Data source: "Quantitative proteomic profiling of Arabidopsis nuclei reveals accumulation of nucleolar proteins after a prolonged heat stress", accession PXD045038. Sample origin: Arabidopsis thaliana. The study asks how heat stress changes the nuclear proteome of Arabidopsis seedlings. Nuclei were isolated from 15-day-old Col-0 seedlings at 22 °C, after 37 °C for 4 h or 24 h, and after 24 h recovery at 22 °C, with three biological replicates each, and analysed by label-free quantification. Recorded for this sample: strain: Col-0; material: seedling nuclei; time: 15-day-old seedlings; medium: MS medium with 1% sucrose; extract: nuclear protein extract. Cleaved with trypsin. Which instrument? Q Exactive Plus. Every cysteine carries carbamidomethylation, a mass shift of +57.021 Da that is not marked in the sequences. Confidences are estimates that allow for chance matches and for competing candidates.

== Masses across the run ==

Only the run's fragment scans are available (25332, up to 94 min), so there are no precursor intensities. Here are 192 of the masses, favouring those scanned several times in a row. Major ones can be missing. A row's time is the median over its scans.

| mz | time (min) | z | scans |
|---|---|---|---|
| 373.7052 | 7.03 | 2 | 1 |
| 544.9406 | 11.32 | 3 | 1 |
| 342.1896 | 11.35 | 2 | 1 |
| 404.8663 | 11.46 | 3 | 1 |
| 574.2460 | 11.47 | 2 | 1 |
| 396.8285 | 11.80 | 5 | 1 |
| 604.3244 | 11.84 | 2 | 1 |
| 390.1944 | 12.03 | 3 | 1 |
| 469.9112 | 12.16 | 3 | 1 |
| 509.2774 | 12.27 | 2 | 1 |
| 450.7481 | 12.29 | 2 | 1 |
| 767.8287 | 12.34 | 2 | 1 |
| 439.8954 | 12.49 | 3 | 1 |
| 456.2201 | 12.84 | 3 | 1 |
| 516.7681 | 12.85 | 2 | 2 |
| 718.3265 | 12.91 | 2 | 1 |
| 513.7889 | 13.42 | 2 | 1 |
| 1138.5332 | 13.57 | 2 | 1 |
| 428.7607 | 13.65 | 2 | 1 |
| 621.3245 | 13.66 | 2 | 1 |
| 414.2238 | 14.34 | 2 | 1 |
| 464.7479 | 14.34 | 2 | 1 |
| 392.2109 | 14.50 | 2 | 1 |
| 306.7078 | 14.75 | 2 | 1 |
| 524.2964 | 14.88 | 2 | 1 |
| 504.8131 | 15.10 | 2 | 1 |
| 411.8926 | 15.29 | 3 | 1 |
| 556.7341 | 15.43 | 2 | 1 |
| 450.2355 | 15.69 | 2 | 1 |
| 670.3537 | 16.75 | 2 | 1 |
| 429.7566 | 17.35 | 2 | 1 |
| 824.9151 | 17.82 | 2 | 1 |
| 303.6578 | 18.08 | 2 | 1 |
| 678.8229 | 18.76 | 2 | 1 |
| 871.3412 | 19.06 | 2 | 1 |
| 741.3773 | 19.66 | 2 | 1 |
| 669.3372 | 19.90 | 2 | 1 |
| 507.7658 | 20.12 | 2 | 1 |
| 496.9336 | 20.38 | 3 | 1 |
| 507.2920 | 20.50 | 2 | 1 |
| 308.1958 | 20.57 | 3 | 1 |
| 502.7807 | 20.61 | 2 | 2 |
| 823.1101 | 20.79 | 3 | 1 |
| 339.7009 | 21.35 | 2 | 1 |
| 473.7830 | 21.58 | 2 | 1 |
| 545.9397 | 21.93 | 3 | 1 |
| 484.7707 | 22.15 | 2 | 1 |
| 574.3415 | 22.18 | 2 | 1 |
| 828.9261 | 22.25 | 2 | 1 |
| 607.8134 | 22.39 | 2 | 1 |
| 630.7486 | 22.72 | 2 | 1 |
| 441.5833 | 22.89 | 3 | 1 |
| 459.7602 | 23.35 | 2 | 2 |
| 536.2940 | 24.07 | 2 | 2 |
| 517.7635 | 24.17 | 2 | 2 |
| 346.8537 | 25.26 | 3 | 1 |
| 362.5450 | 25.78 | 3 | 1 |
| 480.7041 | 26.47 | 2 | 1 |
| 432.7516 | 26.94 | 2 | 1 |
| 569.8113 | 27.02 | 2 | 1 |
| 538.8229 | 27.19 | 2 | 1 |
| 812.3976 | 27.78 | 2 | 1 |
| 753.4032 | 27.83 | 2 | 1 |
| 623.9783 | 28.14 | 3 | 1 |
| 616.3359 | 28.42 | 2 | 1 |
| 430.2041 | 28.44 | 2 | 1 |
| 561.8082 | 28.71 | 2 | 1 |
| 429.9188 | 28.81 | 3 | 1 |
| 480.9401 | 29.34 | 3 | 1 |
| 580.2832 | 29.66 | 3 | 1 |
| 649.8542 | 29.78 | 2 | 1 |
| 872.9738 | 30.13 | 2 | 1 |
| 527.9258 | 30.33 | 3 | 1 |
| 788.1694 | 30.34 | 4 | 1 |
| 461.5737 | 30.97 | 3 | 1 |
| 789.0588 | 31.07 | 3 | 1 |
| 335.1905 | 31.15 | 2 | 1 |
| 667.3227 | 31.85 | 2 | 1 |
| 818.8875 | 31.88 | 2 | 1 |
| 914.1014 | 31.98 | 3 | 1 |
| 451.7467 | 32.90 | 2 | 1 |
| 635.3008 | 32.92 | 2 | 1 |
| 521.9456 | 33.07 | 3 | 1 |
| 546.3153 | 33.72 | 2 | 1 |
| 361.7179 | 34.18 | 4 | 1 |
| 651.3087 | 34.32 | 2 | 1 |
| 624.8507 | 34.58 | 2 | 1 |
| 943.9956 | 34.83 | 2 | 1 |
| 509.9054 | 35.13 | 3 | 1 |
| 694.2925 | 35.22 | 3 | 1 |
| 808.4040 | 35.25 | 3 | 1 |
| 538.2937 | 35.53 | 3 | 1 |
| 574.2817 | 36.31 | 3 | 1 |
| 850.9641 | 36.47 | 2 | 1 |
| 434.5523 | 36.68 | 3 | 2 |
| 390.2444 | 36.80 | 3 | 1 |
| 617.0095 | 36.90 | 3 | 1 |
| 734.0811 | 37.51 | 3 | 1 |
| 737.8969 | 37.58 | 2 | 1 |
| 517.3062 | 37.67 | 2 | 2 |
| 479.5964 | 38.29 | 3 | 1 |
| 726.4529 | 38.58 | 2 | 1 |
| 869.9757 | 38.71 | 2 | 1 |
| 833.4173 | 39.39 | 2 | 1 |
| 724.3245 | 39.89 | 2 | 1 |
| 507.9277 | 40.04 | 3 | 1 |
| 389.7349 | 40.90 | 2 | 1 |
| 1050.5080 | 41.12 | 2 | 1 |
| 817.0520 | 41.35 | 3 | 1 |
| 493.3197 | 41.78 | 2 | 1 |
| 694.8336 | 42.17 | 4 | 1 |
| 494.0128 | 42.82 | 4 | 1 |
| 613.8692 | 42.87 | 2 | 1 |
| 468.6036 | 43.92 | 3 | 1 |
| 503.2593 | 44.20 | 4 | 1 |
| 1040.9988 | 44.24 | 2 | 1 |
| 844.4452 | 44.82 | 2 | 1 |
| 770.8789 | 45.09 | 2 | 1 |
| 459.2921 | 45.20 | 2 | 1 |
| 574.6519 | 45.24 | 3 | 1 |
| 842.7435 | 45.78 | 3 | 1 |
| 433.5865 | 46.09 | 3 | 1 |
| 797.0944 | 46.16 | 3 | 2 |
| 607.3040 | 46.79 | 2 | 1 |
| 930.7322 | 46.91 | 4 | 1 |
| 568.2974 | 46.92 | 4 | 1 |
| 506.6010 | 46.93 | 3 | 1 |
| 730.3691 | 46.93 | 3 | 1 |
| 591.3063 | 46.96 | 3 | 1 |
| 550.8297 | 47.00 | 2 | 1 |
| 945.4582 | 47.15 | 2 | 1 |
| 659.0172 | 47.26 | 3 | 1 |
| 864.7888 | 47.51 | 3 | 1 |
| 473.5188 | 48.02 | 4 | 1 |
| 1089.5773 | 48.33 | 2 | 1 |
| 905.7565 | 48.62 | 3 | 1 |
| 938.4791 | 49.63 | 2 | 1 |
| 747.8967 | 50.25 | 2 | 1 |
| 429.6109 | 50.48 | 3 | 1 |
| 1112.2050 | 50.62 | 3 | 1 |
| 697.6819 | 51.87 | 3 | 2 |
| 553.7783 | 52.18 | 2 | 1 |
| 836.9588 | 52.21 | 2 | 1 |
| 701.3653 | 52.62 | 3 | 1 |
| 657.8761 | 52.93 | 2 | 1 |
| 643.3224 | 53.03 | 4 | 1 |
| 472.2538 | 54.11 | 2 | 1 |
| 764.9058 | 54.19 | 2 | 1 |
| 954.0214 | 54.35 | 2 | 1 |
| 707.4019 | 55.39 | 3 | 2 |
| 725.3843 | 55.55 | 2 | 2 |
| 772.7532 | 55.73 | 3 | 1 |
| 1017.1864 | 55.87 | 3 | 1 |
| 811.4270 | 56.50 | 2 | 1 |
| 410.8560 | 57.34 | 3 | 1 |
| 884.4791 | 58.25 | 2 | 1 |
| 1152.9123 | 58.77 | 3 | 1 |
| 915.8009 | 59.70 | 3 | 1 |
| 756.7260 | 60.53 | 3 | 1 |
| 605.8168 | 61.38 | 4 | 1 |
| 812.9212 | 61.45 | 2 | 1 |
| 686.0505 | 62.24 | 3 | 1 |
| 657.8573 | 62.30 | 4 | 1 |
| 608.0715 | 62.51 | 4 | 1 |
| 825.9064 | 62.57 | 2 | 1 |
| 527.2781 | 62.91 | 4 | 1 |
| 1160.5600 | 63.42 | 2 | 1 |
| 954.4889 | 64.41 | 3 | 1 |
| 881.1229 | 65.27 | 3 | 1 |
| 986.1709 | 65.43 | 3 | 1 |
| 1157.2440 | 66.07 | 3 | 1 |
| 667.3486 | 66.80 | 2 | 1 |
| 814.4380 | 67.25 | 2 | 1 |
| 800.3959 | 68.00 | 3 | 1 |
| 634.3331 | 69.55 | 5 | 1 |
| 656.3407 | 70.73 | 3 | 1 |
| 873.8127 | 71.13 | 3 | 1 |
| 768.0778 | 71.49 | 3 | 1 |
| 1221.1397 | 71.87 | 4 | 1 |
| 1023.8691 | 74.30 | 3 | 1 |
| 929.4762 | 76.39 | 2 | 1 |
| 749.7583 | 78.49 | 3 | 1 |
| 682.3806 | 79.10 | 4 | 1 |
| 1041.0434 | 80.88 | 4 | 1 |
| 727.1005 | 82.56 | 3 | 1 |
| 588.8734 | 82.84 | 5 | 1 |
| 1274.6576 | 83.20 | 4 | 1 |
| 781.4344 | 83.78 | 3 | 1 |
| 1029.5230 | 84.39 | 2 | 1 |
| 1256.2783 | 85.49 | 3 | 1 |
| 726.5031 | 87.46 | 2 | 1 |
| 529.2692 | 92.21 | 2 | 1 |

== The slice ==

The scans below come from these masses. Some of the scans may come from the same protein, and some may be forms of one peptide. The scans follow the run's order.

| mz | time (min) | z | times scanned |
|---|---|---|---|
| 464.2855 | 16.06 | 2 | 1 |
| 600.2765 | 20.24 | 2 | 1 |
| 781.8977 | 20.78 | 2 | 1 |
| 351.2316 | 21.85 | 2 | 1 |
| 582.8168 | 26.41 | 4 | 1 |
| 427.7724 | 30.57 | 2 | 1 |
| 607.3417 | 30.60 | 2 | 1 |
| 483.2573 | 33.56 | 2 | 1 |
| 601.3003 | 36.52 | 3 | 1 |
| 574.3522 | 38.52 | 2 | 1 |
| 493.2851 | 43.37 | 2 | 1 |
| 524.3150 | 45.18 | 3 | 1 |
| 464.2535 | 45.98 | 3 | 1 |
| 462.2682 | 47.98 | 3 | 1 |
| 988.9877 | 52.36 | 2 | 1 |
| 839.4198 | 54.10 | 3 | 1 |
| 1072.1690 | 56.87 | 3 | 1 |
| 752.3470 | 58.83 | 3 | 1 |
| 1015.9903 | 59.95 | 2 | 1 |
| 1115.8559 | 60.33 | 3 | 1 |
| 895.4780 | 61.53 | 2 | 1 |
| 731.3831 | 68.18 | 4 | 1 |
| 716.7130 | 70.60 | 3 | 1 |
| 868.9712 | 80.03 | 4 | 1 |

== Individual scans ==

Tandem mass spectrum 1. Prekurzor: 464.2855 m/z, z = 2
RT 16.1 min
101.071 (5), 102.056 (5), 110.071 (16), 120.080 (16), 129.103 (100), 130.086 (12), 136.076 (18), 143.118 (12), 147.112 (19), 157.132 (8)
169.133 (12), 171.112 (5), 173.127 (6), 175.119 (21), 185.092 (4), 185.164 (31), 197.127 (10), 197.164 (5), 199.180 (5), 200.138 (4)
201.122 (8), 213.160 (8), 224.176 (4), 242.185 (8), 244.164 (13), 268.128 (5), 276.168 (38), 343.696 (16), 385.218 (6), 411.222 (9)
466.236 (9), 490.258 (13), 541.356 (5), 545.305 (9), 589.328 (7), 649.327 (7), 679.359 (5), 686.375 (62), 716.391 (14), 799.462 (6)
Fragment assignments: 175.119 [y1], 224.176 [b2-H2O], 242.185 [b2], 276.168 [y2], 343.696 [y6++], 411.222 [PVVD internal], 490.258 [y4], 589.328 [y5], 686.375 [y6], 799.462 [y7]
Top hit: KLPVVDTR
How sure: 99%

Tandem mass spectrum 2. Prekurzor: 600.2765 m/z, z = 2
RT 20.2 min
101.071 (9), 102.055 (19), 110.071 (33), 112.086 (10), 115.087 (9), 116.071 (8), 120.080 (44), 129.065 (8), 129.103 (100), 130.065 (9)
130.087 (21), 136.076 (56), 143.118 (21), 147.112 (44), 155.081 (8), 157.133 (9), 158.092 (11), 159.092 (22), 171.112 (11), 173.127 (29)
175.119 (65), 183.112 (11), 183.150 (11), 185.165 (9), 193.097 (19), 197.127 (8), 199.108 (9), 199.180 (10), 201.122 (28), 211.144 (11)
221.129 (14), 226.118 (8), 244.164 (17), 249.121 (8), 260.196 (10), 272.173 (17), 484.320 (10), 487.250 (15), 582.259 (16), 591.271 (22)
Fragment assignments: nothing assigned
Top hit: unidentified

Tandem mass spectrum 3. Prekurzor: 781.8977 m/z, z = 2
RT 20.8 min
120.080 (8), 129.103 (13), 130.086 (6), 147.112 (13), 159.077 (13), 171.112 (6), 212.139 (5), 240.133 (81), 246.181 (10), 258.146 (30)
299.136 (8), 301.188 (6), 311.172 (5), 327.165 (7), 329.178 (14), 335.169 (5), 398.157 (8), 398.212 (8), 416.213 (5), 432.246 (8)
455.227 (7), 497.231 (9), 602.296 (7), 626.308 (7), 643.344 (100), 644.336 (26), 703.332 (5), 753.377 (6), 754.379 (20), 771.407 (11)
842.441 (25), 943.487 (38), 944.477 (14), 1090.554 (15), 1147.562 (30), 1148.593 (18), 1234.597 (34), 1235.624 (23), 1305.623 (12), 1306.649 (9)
Fragment assignments: 120.080 [F immonium], 129.103 [y1-H2O], 130.086 [y1-NH3], 147.112 [y1], 159.077 [b2], 171.112 [VA internal], 240.133 [b3-H2O], 246.181 [y2], 258.146 [b3], 301.188 [a4], 311.172 [b4-H2O], 329.178 [b4], 416.213 [b5], 432.246 [y4], 455.227 [b6-H2O], 602.296 [b7-H2O], 626.308 [y6-NH3], 643.344 [y6], 703.332 [b8-H2O], 753.377 [y15++], 754.379 [y7-NH3], 771.407 [y7], 842.441 [y8], 943.487 [y9], 1090.554 [y10], 1147.562 [y11], 1234.597 [y12], 1305.623 [y13]
Top hit: GTVASGFTAQPNGEVK
How sure: 99%

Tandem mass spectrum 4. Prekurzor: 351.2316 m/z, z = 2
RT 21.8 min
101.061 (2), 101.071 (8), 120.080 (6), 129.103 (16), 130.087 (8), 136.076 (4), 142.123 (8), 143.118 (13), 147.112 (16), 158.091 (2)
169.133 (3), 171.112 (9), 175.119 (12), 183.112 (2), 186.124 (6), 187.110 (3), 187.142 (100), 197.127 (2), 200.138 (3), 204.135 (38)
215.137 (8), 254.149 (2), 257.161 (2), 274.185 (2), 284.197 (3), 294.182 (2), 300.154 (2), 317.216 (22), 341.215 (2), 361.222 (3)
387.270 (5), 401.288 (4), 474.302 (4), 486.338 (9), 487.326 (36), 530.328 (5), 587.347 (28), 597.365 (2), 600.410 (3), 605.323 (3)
Fragment assignments: 129.103 [y1-H2O], 130.087 [y1-NH3], 143.118 [IG-CO internal], 147.112 [y1], 171.112 [IG internal], 186.124 [y2-H2O], 187.110 [y2-NH3], 187.142 [a2], 197.127 [b2-H2O], 204.135 [y2], 215.137 [b2], 254.149 [b3-H2O], 284.197 [IGI internal], 317.216 [y3], 341.215 [GIIG internal], 487.326 [y5], 600.410 [y6]
Top hit: TIGIIGK
How sure: 99%

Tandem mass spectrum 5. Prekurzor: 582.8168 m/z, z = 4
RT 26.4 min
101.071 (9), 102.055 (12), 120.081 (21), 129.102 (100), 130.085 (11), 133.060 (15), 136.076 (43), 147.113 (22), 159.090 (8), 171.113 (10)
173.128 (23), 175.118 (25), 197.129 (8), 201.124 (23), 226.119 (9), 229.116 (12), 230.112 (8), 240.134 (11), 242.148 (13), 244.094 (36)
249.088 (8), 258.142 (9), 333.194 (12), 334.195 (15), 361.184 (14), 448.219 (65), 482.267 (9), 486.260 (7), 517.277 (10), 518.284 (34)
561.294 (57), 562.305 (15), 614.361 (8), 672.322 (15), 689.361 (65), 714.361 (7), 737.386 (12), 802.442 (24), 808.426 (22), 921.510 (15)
Fragment assignments: nothing assigned
Top hit: not identified

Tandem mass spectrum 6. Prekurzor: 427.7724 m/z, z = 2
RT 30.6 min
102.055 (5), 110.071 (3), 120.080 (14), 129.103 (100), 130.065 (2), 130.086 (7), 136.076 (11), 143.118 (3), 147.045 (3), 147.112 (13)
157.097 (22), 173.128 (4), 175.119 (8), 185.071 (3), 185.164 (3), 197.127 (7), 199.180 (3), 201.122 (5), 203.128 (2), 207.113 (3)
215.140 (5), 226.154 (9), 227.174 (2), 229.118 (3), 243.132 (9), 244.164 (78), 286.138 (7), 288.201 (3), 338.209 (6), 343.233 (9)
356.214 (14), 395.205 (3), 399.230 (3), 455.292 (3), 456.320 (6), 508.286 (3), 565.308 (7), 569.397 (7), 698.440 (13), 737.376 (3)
Fragment assignments: 102.055 [E immonium], 129.103 [a2], 130.086 [y1-NH3], 147.112 [y1], 157.097 [b2], 197.127 [VP internal], 199.180 [IL-CO internal], 201.122 [VE-CO internal], 215.140 [EI-CO internal], 226.154 [y2-H2O], 227.174 [IL internal], 229.118 [VE internal], 243.132 [EI internal], 244.164 [y2], 286.138 [b3], 343.233 [y3], 356.214 [EIL internal], 456.320 [y4], 569.397 [y5], 698.440 [y6]
Top hit: GVEILVPK
How sure: 99%

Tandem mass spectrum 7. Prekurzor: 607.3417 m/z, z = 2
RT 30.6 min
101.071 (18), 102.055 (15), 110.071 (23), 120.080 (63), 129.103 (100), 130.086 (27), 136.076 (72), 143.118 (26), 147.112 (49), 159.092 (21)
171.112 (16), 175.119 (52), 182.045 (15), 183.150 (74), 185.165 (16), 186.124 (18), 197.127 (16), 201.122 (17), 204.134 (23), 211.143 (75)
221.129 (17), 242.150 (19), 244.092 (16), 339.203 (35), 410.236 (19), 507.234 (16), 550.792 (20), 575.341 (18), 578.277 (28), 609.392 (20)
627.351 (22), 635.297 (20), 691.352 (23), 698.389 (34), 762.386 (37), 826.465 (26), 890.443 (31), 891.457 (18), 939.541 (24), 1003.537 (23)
Fragment assignments: 101.071 [Q immonium], 175.119 [y1], 183.150 [a2], 211.143 [b2], 339.203 [PLQ internal], 410.236 [PLQA internal], 507.234 [y4], 550.792 [y10++], 575.341 [precursor-CH4SO++], 578.277 [y5], 627.351 [y6-CH4SO], 691.352 [y6], 698.389 [y7-CH4SO], 762.386 [y7], 890.443 [y8], 1003.537 [y9]
Top hit: IPLQALANAM(+15.99)R
How sure: 99%

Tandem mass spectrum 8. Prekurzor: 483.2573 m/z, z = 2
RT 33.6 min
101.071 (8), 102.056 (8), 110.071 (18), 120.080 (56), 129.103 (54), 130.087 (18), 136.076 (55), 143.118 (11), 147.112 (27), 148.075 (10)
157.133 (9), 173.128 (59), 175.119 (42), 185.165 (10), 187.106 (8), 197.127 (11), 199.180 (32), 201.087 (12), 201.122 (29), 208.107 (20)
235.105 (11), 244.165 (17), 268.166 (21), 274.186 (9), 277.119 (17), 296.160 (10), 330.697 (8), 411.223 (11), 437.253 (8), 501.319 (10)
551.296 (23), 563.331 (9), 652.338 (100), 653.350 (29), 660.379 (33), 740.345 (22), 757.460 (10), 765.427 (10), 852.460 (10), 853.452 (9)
Fragment assignments: 136.076 [Y immonium], 175.119 [y1], 201.087 [b2], 274.186 [y2], 296.160 [b3-H2O], 437.253 [y3], 551.296 [y4], 652.338 [y5], 765.427 [y6], 852.460 [y7]
Top hit: (+42.01)-ASITNYVR
How sure: 99%

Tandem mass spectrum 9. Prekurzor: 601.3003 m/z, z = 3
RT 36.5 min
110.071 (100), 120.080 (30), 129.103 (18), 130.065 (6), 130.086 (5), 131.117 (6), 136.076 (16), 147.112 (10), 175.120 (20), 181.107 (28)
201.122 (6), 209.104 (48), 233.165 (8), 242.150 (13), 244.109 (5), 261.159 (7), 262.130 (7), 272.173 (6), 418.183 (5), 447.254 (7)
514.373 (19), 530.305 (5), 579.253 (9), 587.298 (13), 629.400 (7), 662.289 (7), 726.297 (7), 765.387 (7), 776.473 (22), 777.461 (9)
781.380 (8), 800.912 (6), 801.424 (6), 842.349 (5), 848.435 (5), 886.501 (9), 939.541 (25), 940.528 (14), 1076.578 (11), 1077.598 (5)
Fragment assignments: 110.071 [H immonium], 120.080 [F immonium], 136.076 [Y immonium], 175.120 [y1], 181.107 [a2], 209.104 [b2], 262.130 [b3-H2O], 514.373 [y4], 579.253 [b7], 629.400 [y5], 726.297 [b8], 776.473 [y6], 939.541 [y7], 1076.578 [y8]
Top hit: HAAGGANM(+15.99)HYFDLLIR
How sure: 99%

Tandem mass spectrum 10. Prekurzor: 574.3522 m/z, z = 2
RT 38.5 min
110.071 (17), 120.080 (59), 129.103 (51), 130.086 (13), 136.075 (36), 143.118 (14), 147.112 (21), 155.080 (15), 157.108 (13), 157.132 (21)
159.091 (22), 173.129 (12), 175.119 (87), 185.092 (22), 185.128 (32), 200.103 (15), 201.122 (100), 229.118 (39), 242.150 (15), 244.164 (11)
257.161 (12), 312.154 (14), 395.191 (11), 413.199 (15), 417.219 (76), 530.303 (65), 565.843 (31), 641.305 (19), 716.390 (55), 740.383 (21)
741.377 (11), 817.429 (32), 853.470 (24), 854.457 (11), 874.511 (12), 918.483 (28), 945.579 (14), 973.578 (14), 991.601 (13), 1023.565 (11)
Fragment assignments: 120.080 [F immonium], 157.108 [y1-H2O], 175.119 [y1], 257.161 [y2-NH3], 565.843 [precursor-NH3++], 874.511 [b8], 973.578 [b9], 991.601 [y9]
Top hit: RSGILLSFVR
How sure: 90%
Likely interfering peptide: DLTTWIGANR, 2+, precursor 573.80. Ions: 229.118 [b2], 417.219 [y4], 530.303 [y5], 817.429 [y7], 918.483 [y8]

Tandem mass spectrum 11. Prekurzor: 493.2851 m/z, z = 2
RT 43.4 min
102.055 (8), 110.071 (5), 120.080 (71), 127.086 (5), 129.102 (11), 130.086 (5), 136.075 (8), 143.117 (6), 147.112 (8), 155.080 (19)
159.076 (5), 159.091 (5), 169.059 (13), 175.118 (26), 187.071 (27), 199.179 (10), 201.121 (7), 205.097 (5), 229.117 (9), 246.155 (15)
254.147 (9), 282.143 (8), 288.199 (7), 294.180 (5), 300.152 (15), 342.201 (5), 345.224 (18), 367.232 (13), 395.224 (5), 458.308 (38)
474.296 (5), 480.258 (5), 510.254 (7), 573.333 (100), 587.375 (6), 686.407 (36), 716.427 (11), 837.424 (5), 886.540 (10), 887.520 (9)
Fragment assignments: 102.055 [a1], 159.076 [a2], 169.059 [b2-H2O], 175.118 [y1], 187.071 [b2], 201.121 [ID-CO internal], 229.117 [ID internal], 246.155 [y2], 282.143 [b3-H2O], 300.152 [b3], 342.201 [LID internal], 345.224 [y3], 395.224 [b4-H2O], 458.308 [y4], 510.254 [b5-H2O], 573.333 [y5]
Top hit: EGLIDLVAR
How sure: 99%

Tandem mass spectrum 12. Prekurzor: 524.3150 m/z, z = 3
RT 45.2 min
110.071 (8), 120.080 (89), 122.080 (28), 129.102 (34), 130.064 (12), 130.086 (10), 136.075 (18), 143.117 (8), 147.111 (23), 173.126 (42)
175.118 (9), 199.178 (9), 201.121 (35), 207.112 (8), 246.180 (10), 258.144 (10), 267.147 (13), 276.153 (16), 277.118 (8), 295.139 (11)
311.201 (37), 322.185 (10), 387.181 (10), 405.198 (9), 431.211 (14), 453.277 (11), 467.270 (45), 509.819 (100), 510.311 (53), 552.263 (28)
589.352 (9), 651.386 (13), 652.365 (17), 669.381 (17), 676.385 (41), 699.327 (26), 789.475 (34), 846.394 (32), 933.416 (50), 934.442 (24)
Fragment assignments: 120.080 [b2-H2O++], 129.102 [y1-H2O], 130.086 [y1-NH3], 147.111 [y1], 246.180 [y2], 431.211 [LSTE internal], 589.352 [y5], 651.386 [b6-H2O], 652.365 [b6-NH3], 669.381 [b6], 676.385 [y6], 789.475 [y7]
Top hit: QKGIELILSTEIVK
How sure: 90%
Likely interfering peptide: ISFFFEEK, 2+, precursor 523.76. Ions: 201.121 [b2], 276.153 [y2], 405.198 [y3], 552.263 [y4], 699.327 [y5], 846.394 [y6]

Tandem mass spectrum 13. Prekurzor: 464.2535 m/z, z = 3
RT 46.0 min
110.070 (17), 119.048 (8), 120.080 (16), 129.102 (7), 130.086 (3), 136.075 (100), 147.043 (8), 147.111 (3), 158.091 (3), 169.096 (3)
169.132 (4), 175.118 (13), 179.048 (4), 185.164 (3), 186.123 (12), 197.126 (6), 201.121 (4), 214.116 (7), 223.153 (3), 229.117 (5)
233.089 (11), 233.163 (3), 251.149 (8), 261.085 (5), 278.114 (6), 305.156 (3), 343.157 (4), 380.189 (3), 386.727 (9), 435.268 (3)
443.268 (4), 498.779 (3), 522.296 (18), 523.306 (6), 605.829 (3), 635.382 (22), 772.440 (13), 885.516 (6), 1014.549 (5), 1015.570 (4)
Fragment assignments: 110.070 [H immonium], 120.080 [F immonium], 136.075 [Y immonium], 158.091 [y1-NH3], 175.118 [y1], 186.123 [NV-CO internal], 201.121 [LS internal], 214.116 [NV internal], 223.153 [LH-CO internal], 229.117 [VE internal], 251.149 [LH internal], 261.085 [b2-NH3], 278.114 [b2], 343.157 [NVE internal], 380.189 [ELH internal], 386.727 [y6++], 435.268 [y3], 443.268 [y7++], 498.779 [y8-H2O++], 522.296 [y4], 605.829 [y10-NH3++], 635.382 [y5], 772.440 [y6], 885.516 [y7], 1014.549 [y8]
Top hit: YNVELHLSFLR
How sure: 99%

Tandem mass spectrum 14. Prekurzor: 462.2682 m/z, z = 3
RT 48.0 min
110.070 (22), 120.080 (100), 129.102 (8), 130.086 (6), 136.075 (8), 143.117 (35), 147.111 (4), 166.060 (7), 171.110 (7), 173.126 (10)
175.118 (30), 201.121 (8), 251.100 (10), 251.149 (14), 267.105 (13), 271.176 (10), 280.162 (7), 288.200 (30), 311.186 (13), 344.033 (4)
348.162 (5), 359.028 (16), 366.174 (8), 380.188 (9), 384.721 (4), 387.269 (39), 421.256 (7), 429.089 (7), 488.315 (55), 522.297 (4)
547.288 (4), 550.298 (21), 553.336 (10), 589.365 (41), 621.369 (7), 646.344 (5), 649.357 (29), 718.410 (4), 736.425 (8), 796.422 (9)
Fragment assignments: 110.070 [H immonium], 120.080 [F immonium], 143.117 [a2], 171.110 [b2], 173.126 [TV-CO internal], 175.118 [y1], 201.121 [TV internal], 251.149 [IH internal], 267.105 [HE internal], 271.176 [y2-NH3], 288.200 [y2], 348.162 [HEV-H2O internal], 366.174 [HEV internal], 380.188 [IHE internal], 387.269 [y3], 421.256 [b4], 488.315 [y4], 522.297 [a5], 550.298 [b5], 589.365 [y5], 621.369 [a6], 649.357 [b6], 718.410 [y6-H2O], 736.425 [y6], 796.422 [b7]
Top hit: GLIHEVFTTVLR
How sure: 99%

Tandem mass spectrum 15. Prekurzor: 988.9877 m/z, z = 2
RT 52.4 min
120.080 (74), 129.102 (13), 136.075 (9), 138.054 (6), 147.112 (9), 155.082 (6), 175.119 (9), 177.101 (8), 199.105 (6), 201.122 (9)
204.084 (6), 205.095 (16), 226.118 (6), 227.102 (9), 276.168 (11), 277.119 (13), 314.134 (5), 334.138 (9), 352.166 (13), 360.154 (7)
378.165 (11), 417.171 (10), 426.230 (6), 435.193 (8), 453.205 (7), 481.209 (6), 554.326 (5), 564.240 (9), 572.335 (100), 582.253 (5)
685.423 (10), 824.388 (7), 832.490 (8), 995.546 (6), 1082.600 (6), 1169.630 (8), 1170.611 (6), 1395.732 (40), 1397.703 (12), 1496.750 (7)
Fragment assignments: 120.080 [F immonium], 129.102 [y1-H2O], 136.075 [Y immonium], 147.112 [y1], 155.082 [PG internal], 177.101 [a2], 199.105 [TP internal], 201.122 [TV internal], 205.095 [b2], 226.118 [PGA internal], 227.102 [PE internal], 277.119 [FE internal], 314.134 [PES internal], 334.138 [GFE internal], 352.166 [b3], 360.154 [FET-H2O internal], 378.165 [FET internal], 426.230 [PGATV internal], 481.209 [b4], 554.326 [y6-H2O], 564.240 [b5-H2O], 572.335 [y6], 582.253 [b5], 685.423 [y7], 832.490 [y8], 995.546 [y9], 1082.600 [y10], 1169.630 [y11], 1395.732 [y13], 1496.750 [y14]
Top hit: FGFETPESSYFIPGATVK
How sure: 99%

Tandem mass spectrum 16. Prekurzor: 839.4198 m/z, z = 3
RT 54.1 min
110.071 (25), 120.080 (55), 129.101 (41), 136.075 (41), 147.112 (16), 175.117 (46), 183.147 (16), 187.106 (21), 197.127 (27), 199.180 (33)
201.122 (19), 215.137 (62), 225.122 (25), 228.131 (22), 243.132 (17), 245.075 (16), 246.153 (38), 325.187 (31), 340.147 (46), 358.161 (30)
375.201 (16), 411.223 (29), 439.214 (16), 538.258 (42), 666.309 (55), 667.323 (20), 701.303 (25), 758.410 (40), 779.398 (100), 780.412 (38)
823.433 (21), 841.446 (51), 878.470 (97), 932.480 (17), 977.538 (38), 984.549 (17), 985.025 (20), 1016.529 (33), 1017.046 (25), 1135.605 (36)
Fragment assignments: 136.075 [Y immonium], 175.117 [y1], 201.122 [TV internal], 215.137 [a2], 225.122 [b2-H2O], 228.131 [LN internal], 243.132 [b2], 245.075 [DE internal], 246.153 [y2], 325.187 [PLN internal], 340.147 [b3-H2O], 358.161 [b3], 375.201 [y3], 439.214 [b4-H2O], 538.258 [y4], 666.309 [y5], 701.303 [b6], 779.398 [y6], 878.470 [y7], 977.538 [y8], 1135.605 [y10]
Top hit: ELDVDEPLNLNEGTVVLQYEAR
How sure: 99%

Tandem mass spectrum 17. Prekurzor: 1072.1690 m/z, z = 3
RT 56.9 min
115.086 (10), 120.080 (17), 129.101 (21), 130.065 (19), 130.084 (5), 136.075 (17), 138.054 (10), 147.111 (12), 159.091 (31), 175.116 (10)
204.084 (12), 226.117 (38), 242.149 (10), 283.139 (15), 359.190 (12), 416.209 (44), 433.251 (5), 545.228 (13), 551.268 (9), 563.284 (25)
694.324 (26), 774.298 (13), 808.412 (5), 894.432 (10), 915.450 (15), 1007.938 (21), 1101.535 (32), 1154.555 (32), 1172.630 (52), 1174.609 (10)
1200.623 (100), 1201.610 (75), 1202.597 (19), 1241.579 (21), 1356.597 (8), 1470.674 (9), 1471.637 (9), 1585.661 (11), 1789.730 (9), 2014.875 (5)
Fragment assignments: 120.080 [F immonium], 129.101 [y1-H2O], 130.084 [y1-NH3], 136.075 [Y immonium], 147.111 [y1], 159.091 [W immonium], 226.117 [PQ internal], 283.139 [PQG internal], 359.190 [y3], 416.209 [y4], 433.251 [b3], 545.228 [PQGFD internal], 551.268 [b9++], 563.284 [y5], 694.324 [y6], 894.432 [y8], 915.450 [b8], 1007.938 [y18++], 1101.535 [b9], 1154.555 [y10], 1200.623 [b10], 1241.579 [y11], 1356.597 [y12], 1470.674 [y13], 1585.661 [y14], 1789.730 [y16], 2014.875 [y18]
Top hit: YLRPQEAGWVPQGFDNDSPYSIMFGPDK
How sure: 99%

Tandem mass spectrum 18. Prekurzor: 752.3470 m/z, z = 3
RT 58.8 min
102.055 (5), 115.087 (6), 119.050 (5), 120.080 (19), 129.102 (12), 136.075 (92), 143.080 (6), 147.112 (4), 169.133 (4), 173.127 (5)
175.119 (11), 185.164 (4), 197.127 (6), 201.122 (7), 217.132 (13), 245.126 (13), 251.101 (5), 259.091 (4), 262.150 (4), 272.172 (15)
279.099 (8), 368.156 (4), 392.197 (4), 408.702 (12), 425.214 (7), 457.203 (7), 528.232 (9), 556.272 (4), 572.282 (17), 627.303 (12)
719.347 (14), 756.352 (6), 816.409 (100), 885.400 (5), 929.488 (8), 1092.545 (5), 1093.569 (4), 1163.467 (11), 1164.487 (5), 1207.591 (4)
Fragment assignments: 102.055 [E immonium], 115.087 [a2], 120.080 [F immonium], 136.075 [Y immonium], 143.080 [b2], 175.119 [y1], 245.126 [y2-NH3], 251.101 [YS internal], 259.091 [EE internal], 262.150 [y2], 368.156 [b5-H2O], 392.197 [PFF internal], 408.702 [y6++], 425.214 [y3], 457.203 [b6], 528.232 [b7], 572.282 [y4], 627.303 [b8], 719.347 [y5], 756.352 [b9], 816.409 [y6], 885.400 [b10], 929.488 [y7], 1092.545 [y8], 1163.467 [b12], 1207.591 [y9]
Top hit: AAEGGAAVEEYDYLPFFYSR
How sure: 99%

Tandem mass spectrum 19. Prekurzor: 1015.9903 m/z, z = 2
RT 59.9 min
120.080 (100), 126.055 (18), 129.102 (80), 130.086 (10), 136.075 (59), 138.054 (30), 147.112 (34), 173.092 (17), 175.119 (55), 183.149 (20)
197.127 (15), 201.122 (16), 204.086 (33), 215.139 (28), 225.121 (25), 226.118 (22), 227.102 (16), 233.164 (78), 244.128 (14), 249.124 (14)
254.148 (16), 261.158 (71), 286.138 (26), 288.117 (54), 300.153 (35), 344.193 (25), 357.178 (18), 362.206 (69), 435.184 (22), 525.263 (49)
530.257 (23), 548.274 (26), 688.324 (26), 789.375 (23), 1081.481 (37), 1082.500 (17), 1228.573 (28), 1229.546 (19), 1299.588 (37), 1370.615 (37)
Fragment assignments: 120.080 [F immonium], 129.102 [y1-H2O], 130.086 [y1-NH3], 136.075 [Y immonium], 147.112 [y1], 173.092 [TA internal], 233.164 [a2], 244.128 [y2-NH3], 249.124 [FT internal], 261.158 [b2], 288.117 [TAD internal], 300.153 [ADI internal], 344.193 [b3-H2O], 362.206 [b3], 435.184 [FTAD internal], 525.263 [y4], 530.257 [b5-H2O], 548.274 [b5], 688.324 [y5], 789.375 [y6], 1081.481 [y8], 1299.588 [y10], 1370.615 [y11]
Top hit: LFTADIAAFYETYYTNK
How sure: 98%

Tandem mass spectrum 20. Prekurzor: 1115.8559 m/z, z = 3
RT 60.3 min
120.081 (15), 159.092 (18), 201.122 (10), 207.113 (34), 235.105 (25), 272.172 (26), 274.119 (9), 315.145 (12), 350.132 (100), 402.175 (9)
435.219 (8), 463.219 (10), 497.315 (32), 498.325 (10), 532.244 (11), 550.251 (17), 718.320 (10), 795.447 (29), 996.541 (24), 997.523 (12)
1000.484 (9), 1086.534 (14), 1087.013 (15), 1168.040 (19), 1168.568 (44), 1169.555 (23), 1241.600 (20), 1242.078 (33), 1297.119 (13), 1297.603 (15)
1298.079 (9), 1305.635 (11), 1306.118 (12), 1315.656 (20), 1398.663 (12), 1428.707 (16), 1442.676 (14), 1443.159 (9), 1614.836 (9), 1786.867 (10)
Fragment assignments: 120.081 [F immonium], 159.092 [W immonium], 201.122 [LS internal], 207.113 [a2], 235.105 [b2], 272.172 [y2], 274.119 [SW internal], 315.145 [WQ internal], 350.132 [b3], 402.175 [SWQ internal], 463.219 [b4], 497.315 [y4], 532.244 [b5-H2O], 550.251 [b5], 718.320 [b6-H2O], 795.447 [y7], 996.541 [y9], 1000.484 [y19++], 1086.534 [y21++], 1168.040 [y22++], 1168.568 [y11], 1241.600 [y23++], 1297.119 [y24-NH3++], 1297.603 [y12-H2O], 1305.635 [y24++], 1315.656 [y12], 1398.663 [y25++], 1428.707 [y13], 1614.836 [y15], 1786.867 [y17]
Top hit: SFDLSWQFYGDNVGDSVLFGDSNPSNPKPR
How sure: 99%

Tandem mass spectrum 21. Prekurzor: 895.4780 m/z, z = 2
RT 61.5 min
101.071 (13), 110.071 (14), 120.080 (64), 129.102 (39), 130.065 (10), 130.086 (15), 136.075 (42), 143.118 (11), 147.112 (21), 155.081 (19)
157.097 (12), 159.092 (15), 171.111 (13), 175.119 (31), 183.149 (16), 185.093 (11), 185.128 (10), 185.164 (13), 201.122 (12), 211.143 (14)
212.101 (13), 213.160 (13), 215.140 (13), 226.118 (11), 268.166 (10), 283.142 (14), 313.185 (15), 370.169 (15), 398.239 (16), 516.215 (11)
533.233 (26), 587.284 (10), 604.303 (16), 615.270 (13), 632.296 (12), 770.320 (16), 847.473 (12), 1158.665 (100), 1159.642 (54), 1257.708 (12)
Fragment assignments: 120.080 [F immonium], 136.075 [Y immonium], 157.097 [a2], 175.119 [y1], 183.149 [PL-CO internal], 185.093 [b2], 201.122 [IS internal], 211.143 [PL internal], 215.140 [LT internal], 283.142 [PAN internal], 370.169 [b4], 516.215 [b5-NH3], 533.233 [b5], 604.303 [a6], 615.270 [b6-NH3], 632.296 [b6], 847.473 [y7], 1158.665 [y10], 1257.708 [y11]
Top hit: SPANYVPLTPISFLDR
How sure: 90%

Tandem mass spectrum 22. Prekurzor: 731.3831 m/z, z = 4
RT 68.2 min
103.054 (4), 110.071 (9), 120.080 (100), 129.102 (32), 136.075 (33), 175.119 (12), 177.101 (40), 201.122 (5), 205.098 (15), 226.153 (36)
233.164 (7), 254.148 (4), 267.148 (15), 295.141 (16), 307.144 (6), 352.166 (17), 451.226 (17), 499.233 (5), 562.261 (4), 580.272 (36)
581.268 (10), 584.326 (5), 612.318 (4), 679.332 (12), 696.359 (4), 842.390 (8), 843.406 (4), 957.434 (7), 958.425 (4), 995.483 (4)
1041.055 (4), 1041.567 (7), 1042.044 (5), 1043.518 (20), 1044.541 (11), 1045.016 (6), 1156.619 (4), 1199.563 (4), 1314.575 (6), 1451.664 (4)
Fragment assignments: 110.071 [H immonium], 120.080 [F immonium], 136.075 [Y immonium], 175.119 [y1], 177.101 [a2], 205.098 [b2], 226.153 [PK internal], 267.148 [FF-CO internal], 295.141 [FF internal], 352.166 [b3], 451.226 [y3], 499.233 [b4], 562.261 [y4-H2O], 580.272 [y4], 584.326 [a5], 612.318 [b5], 679.332 [y5], 842.390 [y6], 957.434 [y7], 1041.055 [b18++], 1043.518 [y17++], 1199.563 [y9], 1314.575 [y10], 1451.664 [y11]
Top hit: GFFFLPKPPTLILHDEIDYVEFER
How sure: 99%

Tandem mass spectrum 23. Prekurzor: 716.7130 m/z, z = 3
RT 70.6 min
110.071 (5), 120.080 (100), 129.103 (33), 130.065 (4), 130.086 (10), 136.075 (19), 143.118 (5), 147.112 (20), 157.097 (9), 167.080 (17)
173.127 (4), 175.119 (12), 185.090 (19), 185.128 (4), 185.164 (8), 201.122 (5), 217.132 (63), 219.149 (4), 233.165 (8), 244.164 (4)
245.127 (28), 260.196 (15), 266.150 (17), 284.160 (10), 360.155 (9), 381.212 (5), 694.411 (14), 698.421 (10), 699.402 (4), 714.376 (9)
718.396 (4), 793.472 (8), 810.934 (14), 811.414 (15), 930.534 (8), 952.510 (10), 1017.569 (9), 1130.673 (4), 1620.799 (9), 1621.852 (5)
Fragment assignments: 110.071 [H immonium], 120.080 [F immonium], 129.103 [y1-H2O], 130.086 [y1-NH3], 136.075 [Y immonium], 147.112 [y1], 157.097 [PS-CO internal], 167.080 [PS-H2O internal], 173.127 [LS-CO internal], 185.090 [PS internal], 201.122 [LS internal], 217.132 [a2], 245.127 [b2], 260.196 [y2], 266.150 [PSV-H2O internal], 284.160 [PSV internal], 360.155 [PFD internal], 381.212 [PPSV internal], 694.411 [y6], 793.472 [y7], 810.934 [y14++], 930.534 [y8], 952.510 [y17++], 1017.569 [y9], 1130.673 [y10]
Top hit: FPPSVPFDMLSHVYTAVLK
How sure: 99%

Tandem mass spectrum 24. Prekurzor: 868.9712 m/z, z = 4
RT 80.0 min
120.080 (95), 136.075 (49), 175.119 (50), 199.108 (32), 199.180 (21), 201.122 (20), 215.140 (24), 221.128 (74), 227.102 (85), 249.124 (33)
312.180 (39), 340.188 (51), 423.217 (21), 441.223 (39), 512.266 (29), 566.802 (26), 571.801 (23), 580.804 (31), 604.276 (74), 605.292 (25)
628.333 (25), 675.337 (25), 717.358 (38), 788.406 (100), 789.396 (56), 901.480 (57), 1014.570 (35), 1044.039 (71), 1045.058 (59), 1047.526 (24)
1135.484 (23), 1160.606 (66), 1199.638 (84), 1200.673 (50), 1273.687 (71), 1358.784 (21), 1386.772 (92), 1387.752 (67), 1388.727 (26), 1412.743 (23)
Fragment assignments: 120.080 [F immonium], 136.075 [Y immonium], 175.119 [y1], 199.108 [PE-CO internal], 201.122 [SL internal], 215.140 [LT internal], 221.128 [a2], 227.102 [PE internal], 249.124 [b2], 312.180 [y2], 340.188 [LPE internal], 423.217 [y3-H2O], 441.223 [y3], 571.801 [b11-H2O++], 580.804 [b11++], 604.276 [y4], 628.333 [b12-H2O++], 675.337 [PELTAY internal], 717.358 [y5], 788.406 [y6], 901.480 [y7], 1014.570 [y8], 1044.039 [y18++], 1047.526 [b10], 1160.606 [b11], 1199.638 [y10], 1273.687 [b12], 1358.784 [a13], 1386.772 [b13], 1412.743 [y12]
Top hit: TFSGNRPSLSLLLPELTAYNVGQLLAIYEHR
How sure: 99%

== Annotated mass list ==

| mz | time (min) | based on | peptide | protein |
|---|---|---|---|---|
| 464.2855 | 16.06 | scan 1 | KLPVVDTR | hypothetical protein (A0A7G2DQU3) |
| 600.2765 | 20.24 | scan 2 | unknown | - |
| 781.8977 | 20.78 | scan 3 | GTVASGFTAQPNGEVK | MDAR1 |
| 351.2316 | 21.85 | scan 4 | TIGIIGK | DRP2A |
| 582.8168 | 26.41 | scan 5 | unknown | - |
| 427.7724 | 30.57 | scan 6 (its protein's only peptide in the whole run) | GVEILVPK | Peptidase A1 domain-containing protein (A0A5S9WPU0) (rests on one peptide) |
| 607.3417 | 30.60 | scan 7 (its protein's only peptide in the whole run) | IPLQALANAM(+15.99)R | AGO4 (rests on one peptide) |
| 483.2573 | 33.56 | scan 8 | (+42.01)-ASITNYVR | hypothetical protein (A0A7G2DQU3) |
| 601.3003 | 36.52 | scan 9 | HAAGGANM(+15.99)HYFDLLIR | SSRP1 |
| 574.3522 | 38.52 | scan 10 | RSGILLSFVR | rps11 |
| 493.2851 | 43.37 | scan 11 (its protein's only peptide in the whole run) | EGLIDLVAR | hypothetical protein (A0A7G2EJC8) (rests on one peptide) |
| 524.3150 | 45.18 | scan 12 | QKGIELILSTEIVK | MDAR1 |
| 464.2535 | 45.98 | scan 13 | YNVELHLSFLR | SSRP1 |
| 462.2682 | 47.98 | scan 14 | GLIHEVFTTVLR | SSRP1 |
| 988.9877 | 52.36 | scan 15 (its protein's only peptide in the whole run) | FGFETPESSYFIPGATVK | Pollen Ole e 1 allergen and extensin family protein (A0A384KF55) (rests on one peptide) |
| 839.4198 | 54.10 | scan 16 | ELDVDEPLNLNEGTVVLQYEAR | At5g07340 |
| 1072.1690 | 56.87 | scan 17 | YLRPQEAGWVPQGFDNDSPYSIMFGPDK | At5g07340 |
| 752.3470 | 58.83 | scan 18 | AAEGGAAVEEYDYLPFFYSR | MDAR1 |
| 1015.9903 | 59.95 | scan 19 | LFTADIAAFYETYYTNK | MDAR1 |
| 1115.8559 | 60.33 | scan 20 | SFDLSWQFYGDNVGDSVLFGDSNPSNPKPR | MDAR1 |
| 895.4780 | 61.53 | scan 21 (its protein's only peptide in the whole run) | SPANYVPLTPISFLDR | AAE1 (rests on one peptide) |
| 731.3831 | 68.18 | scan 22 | GFFFLPKPPTLILHDEIDYVEFER | SSRP1 |
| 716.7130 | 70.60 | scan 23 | FPPSVPFDMLSHVYTAVLK | At5g07340 |
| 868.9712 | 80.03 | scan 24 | TFSGNRPSLSLLLPELTAYNVGQLLAIYEHR | PGIC |

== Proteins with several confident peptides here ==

- Scans 1 and 8: 2 peptides of hypothetical protein (AT9943_LOCUS474, A0A7G2DQU3). These scans cover residues 39-46 and 112-119 of its 645 residues.
- Scans 3, 12, 18, 19 and 20: 5 peptides of Monodehydroascorbate reductase 1, peroxisomal (MDAR1, Q9LFA3). These scans cover residues 84-97, 202-218, 225-240 and 331-380 of its 434 residues.
- Scans 9, 13, 14 and 22: 4 peptides of FACT complex subunit SSRP1 (SSRP1, Q05153). These scans cover residues 224-234, 318-329 and 368-407 of its 646 residues.
- Scans 16, 17 and 23: 3 peptides of Calnexin homolog 2 (At5g07340, Q38798). These scans cover residues 82-103, 117-144 and 172-190 of its 532 residues.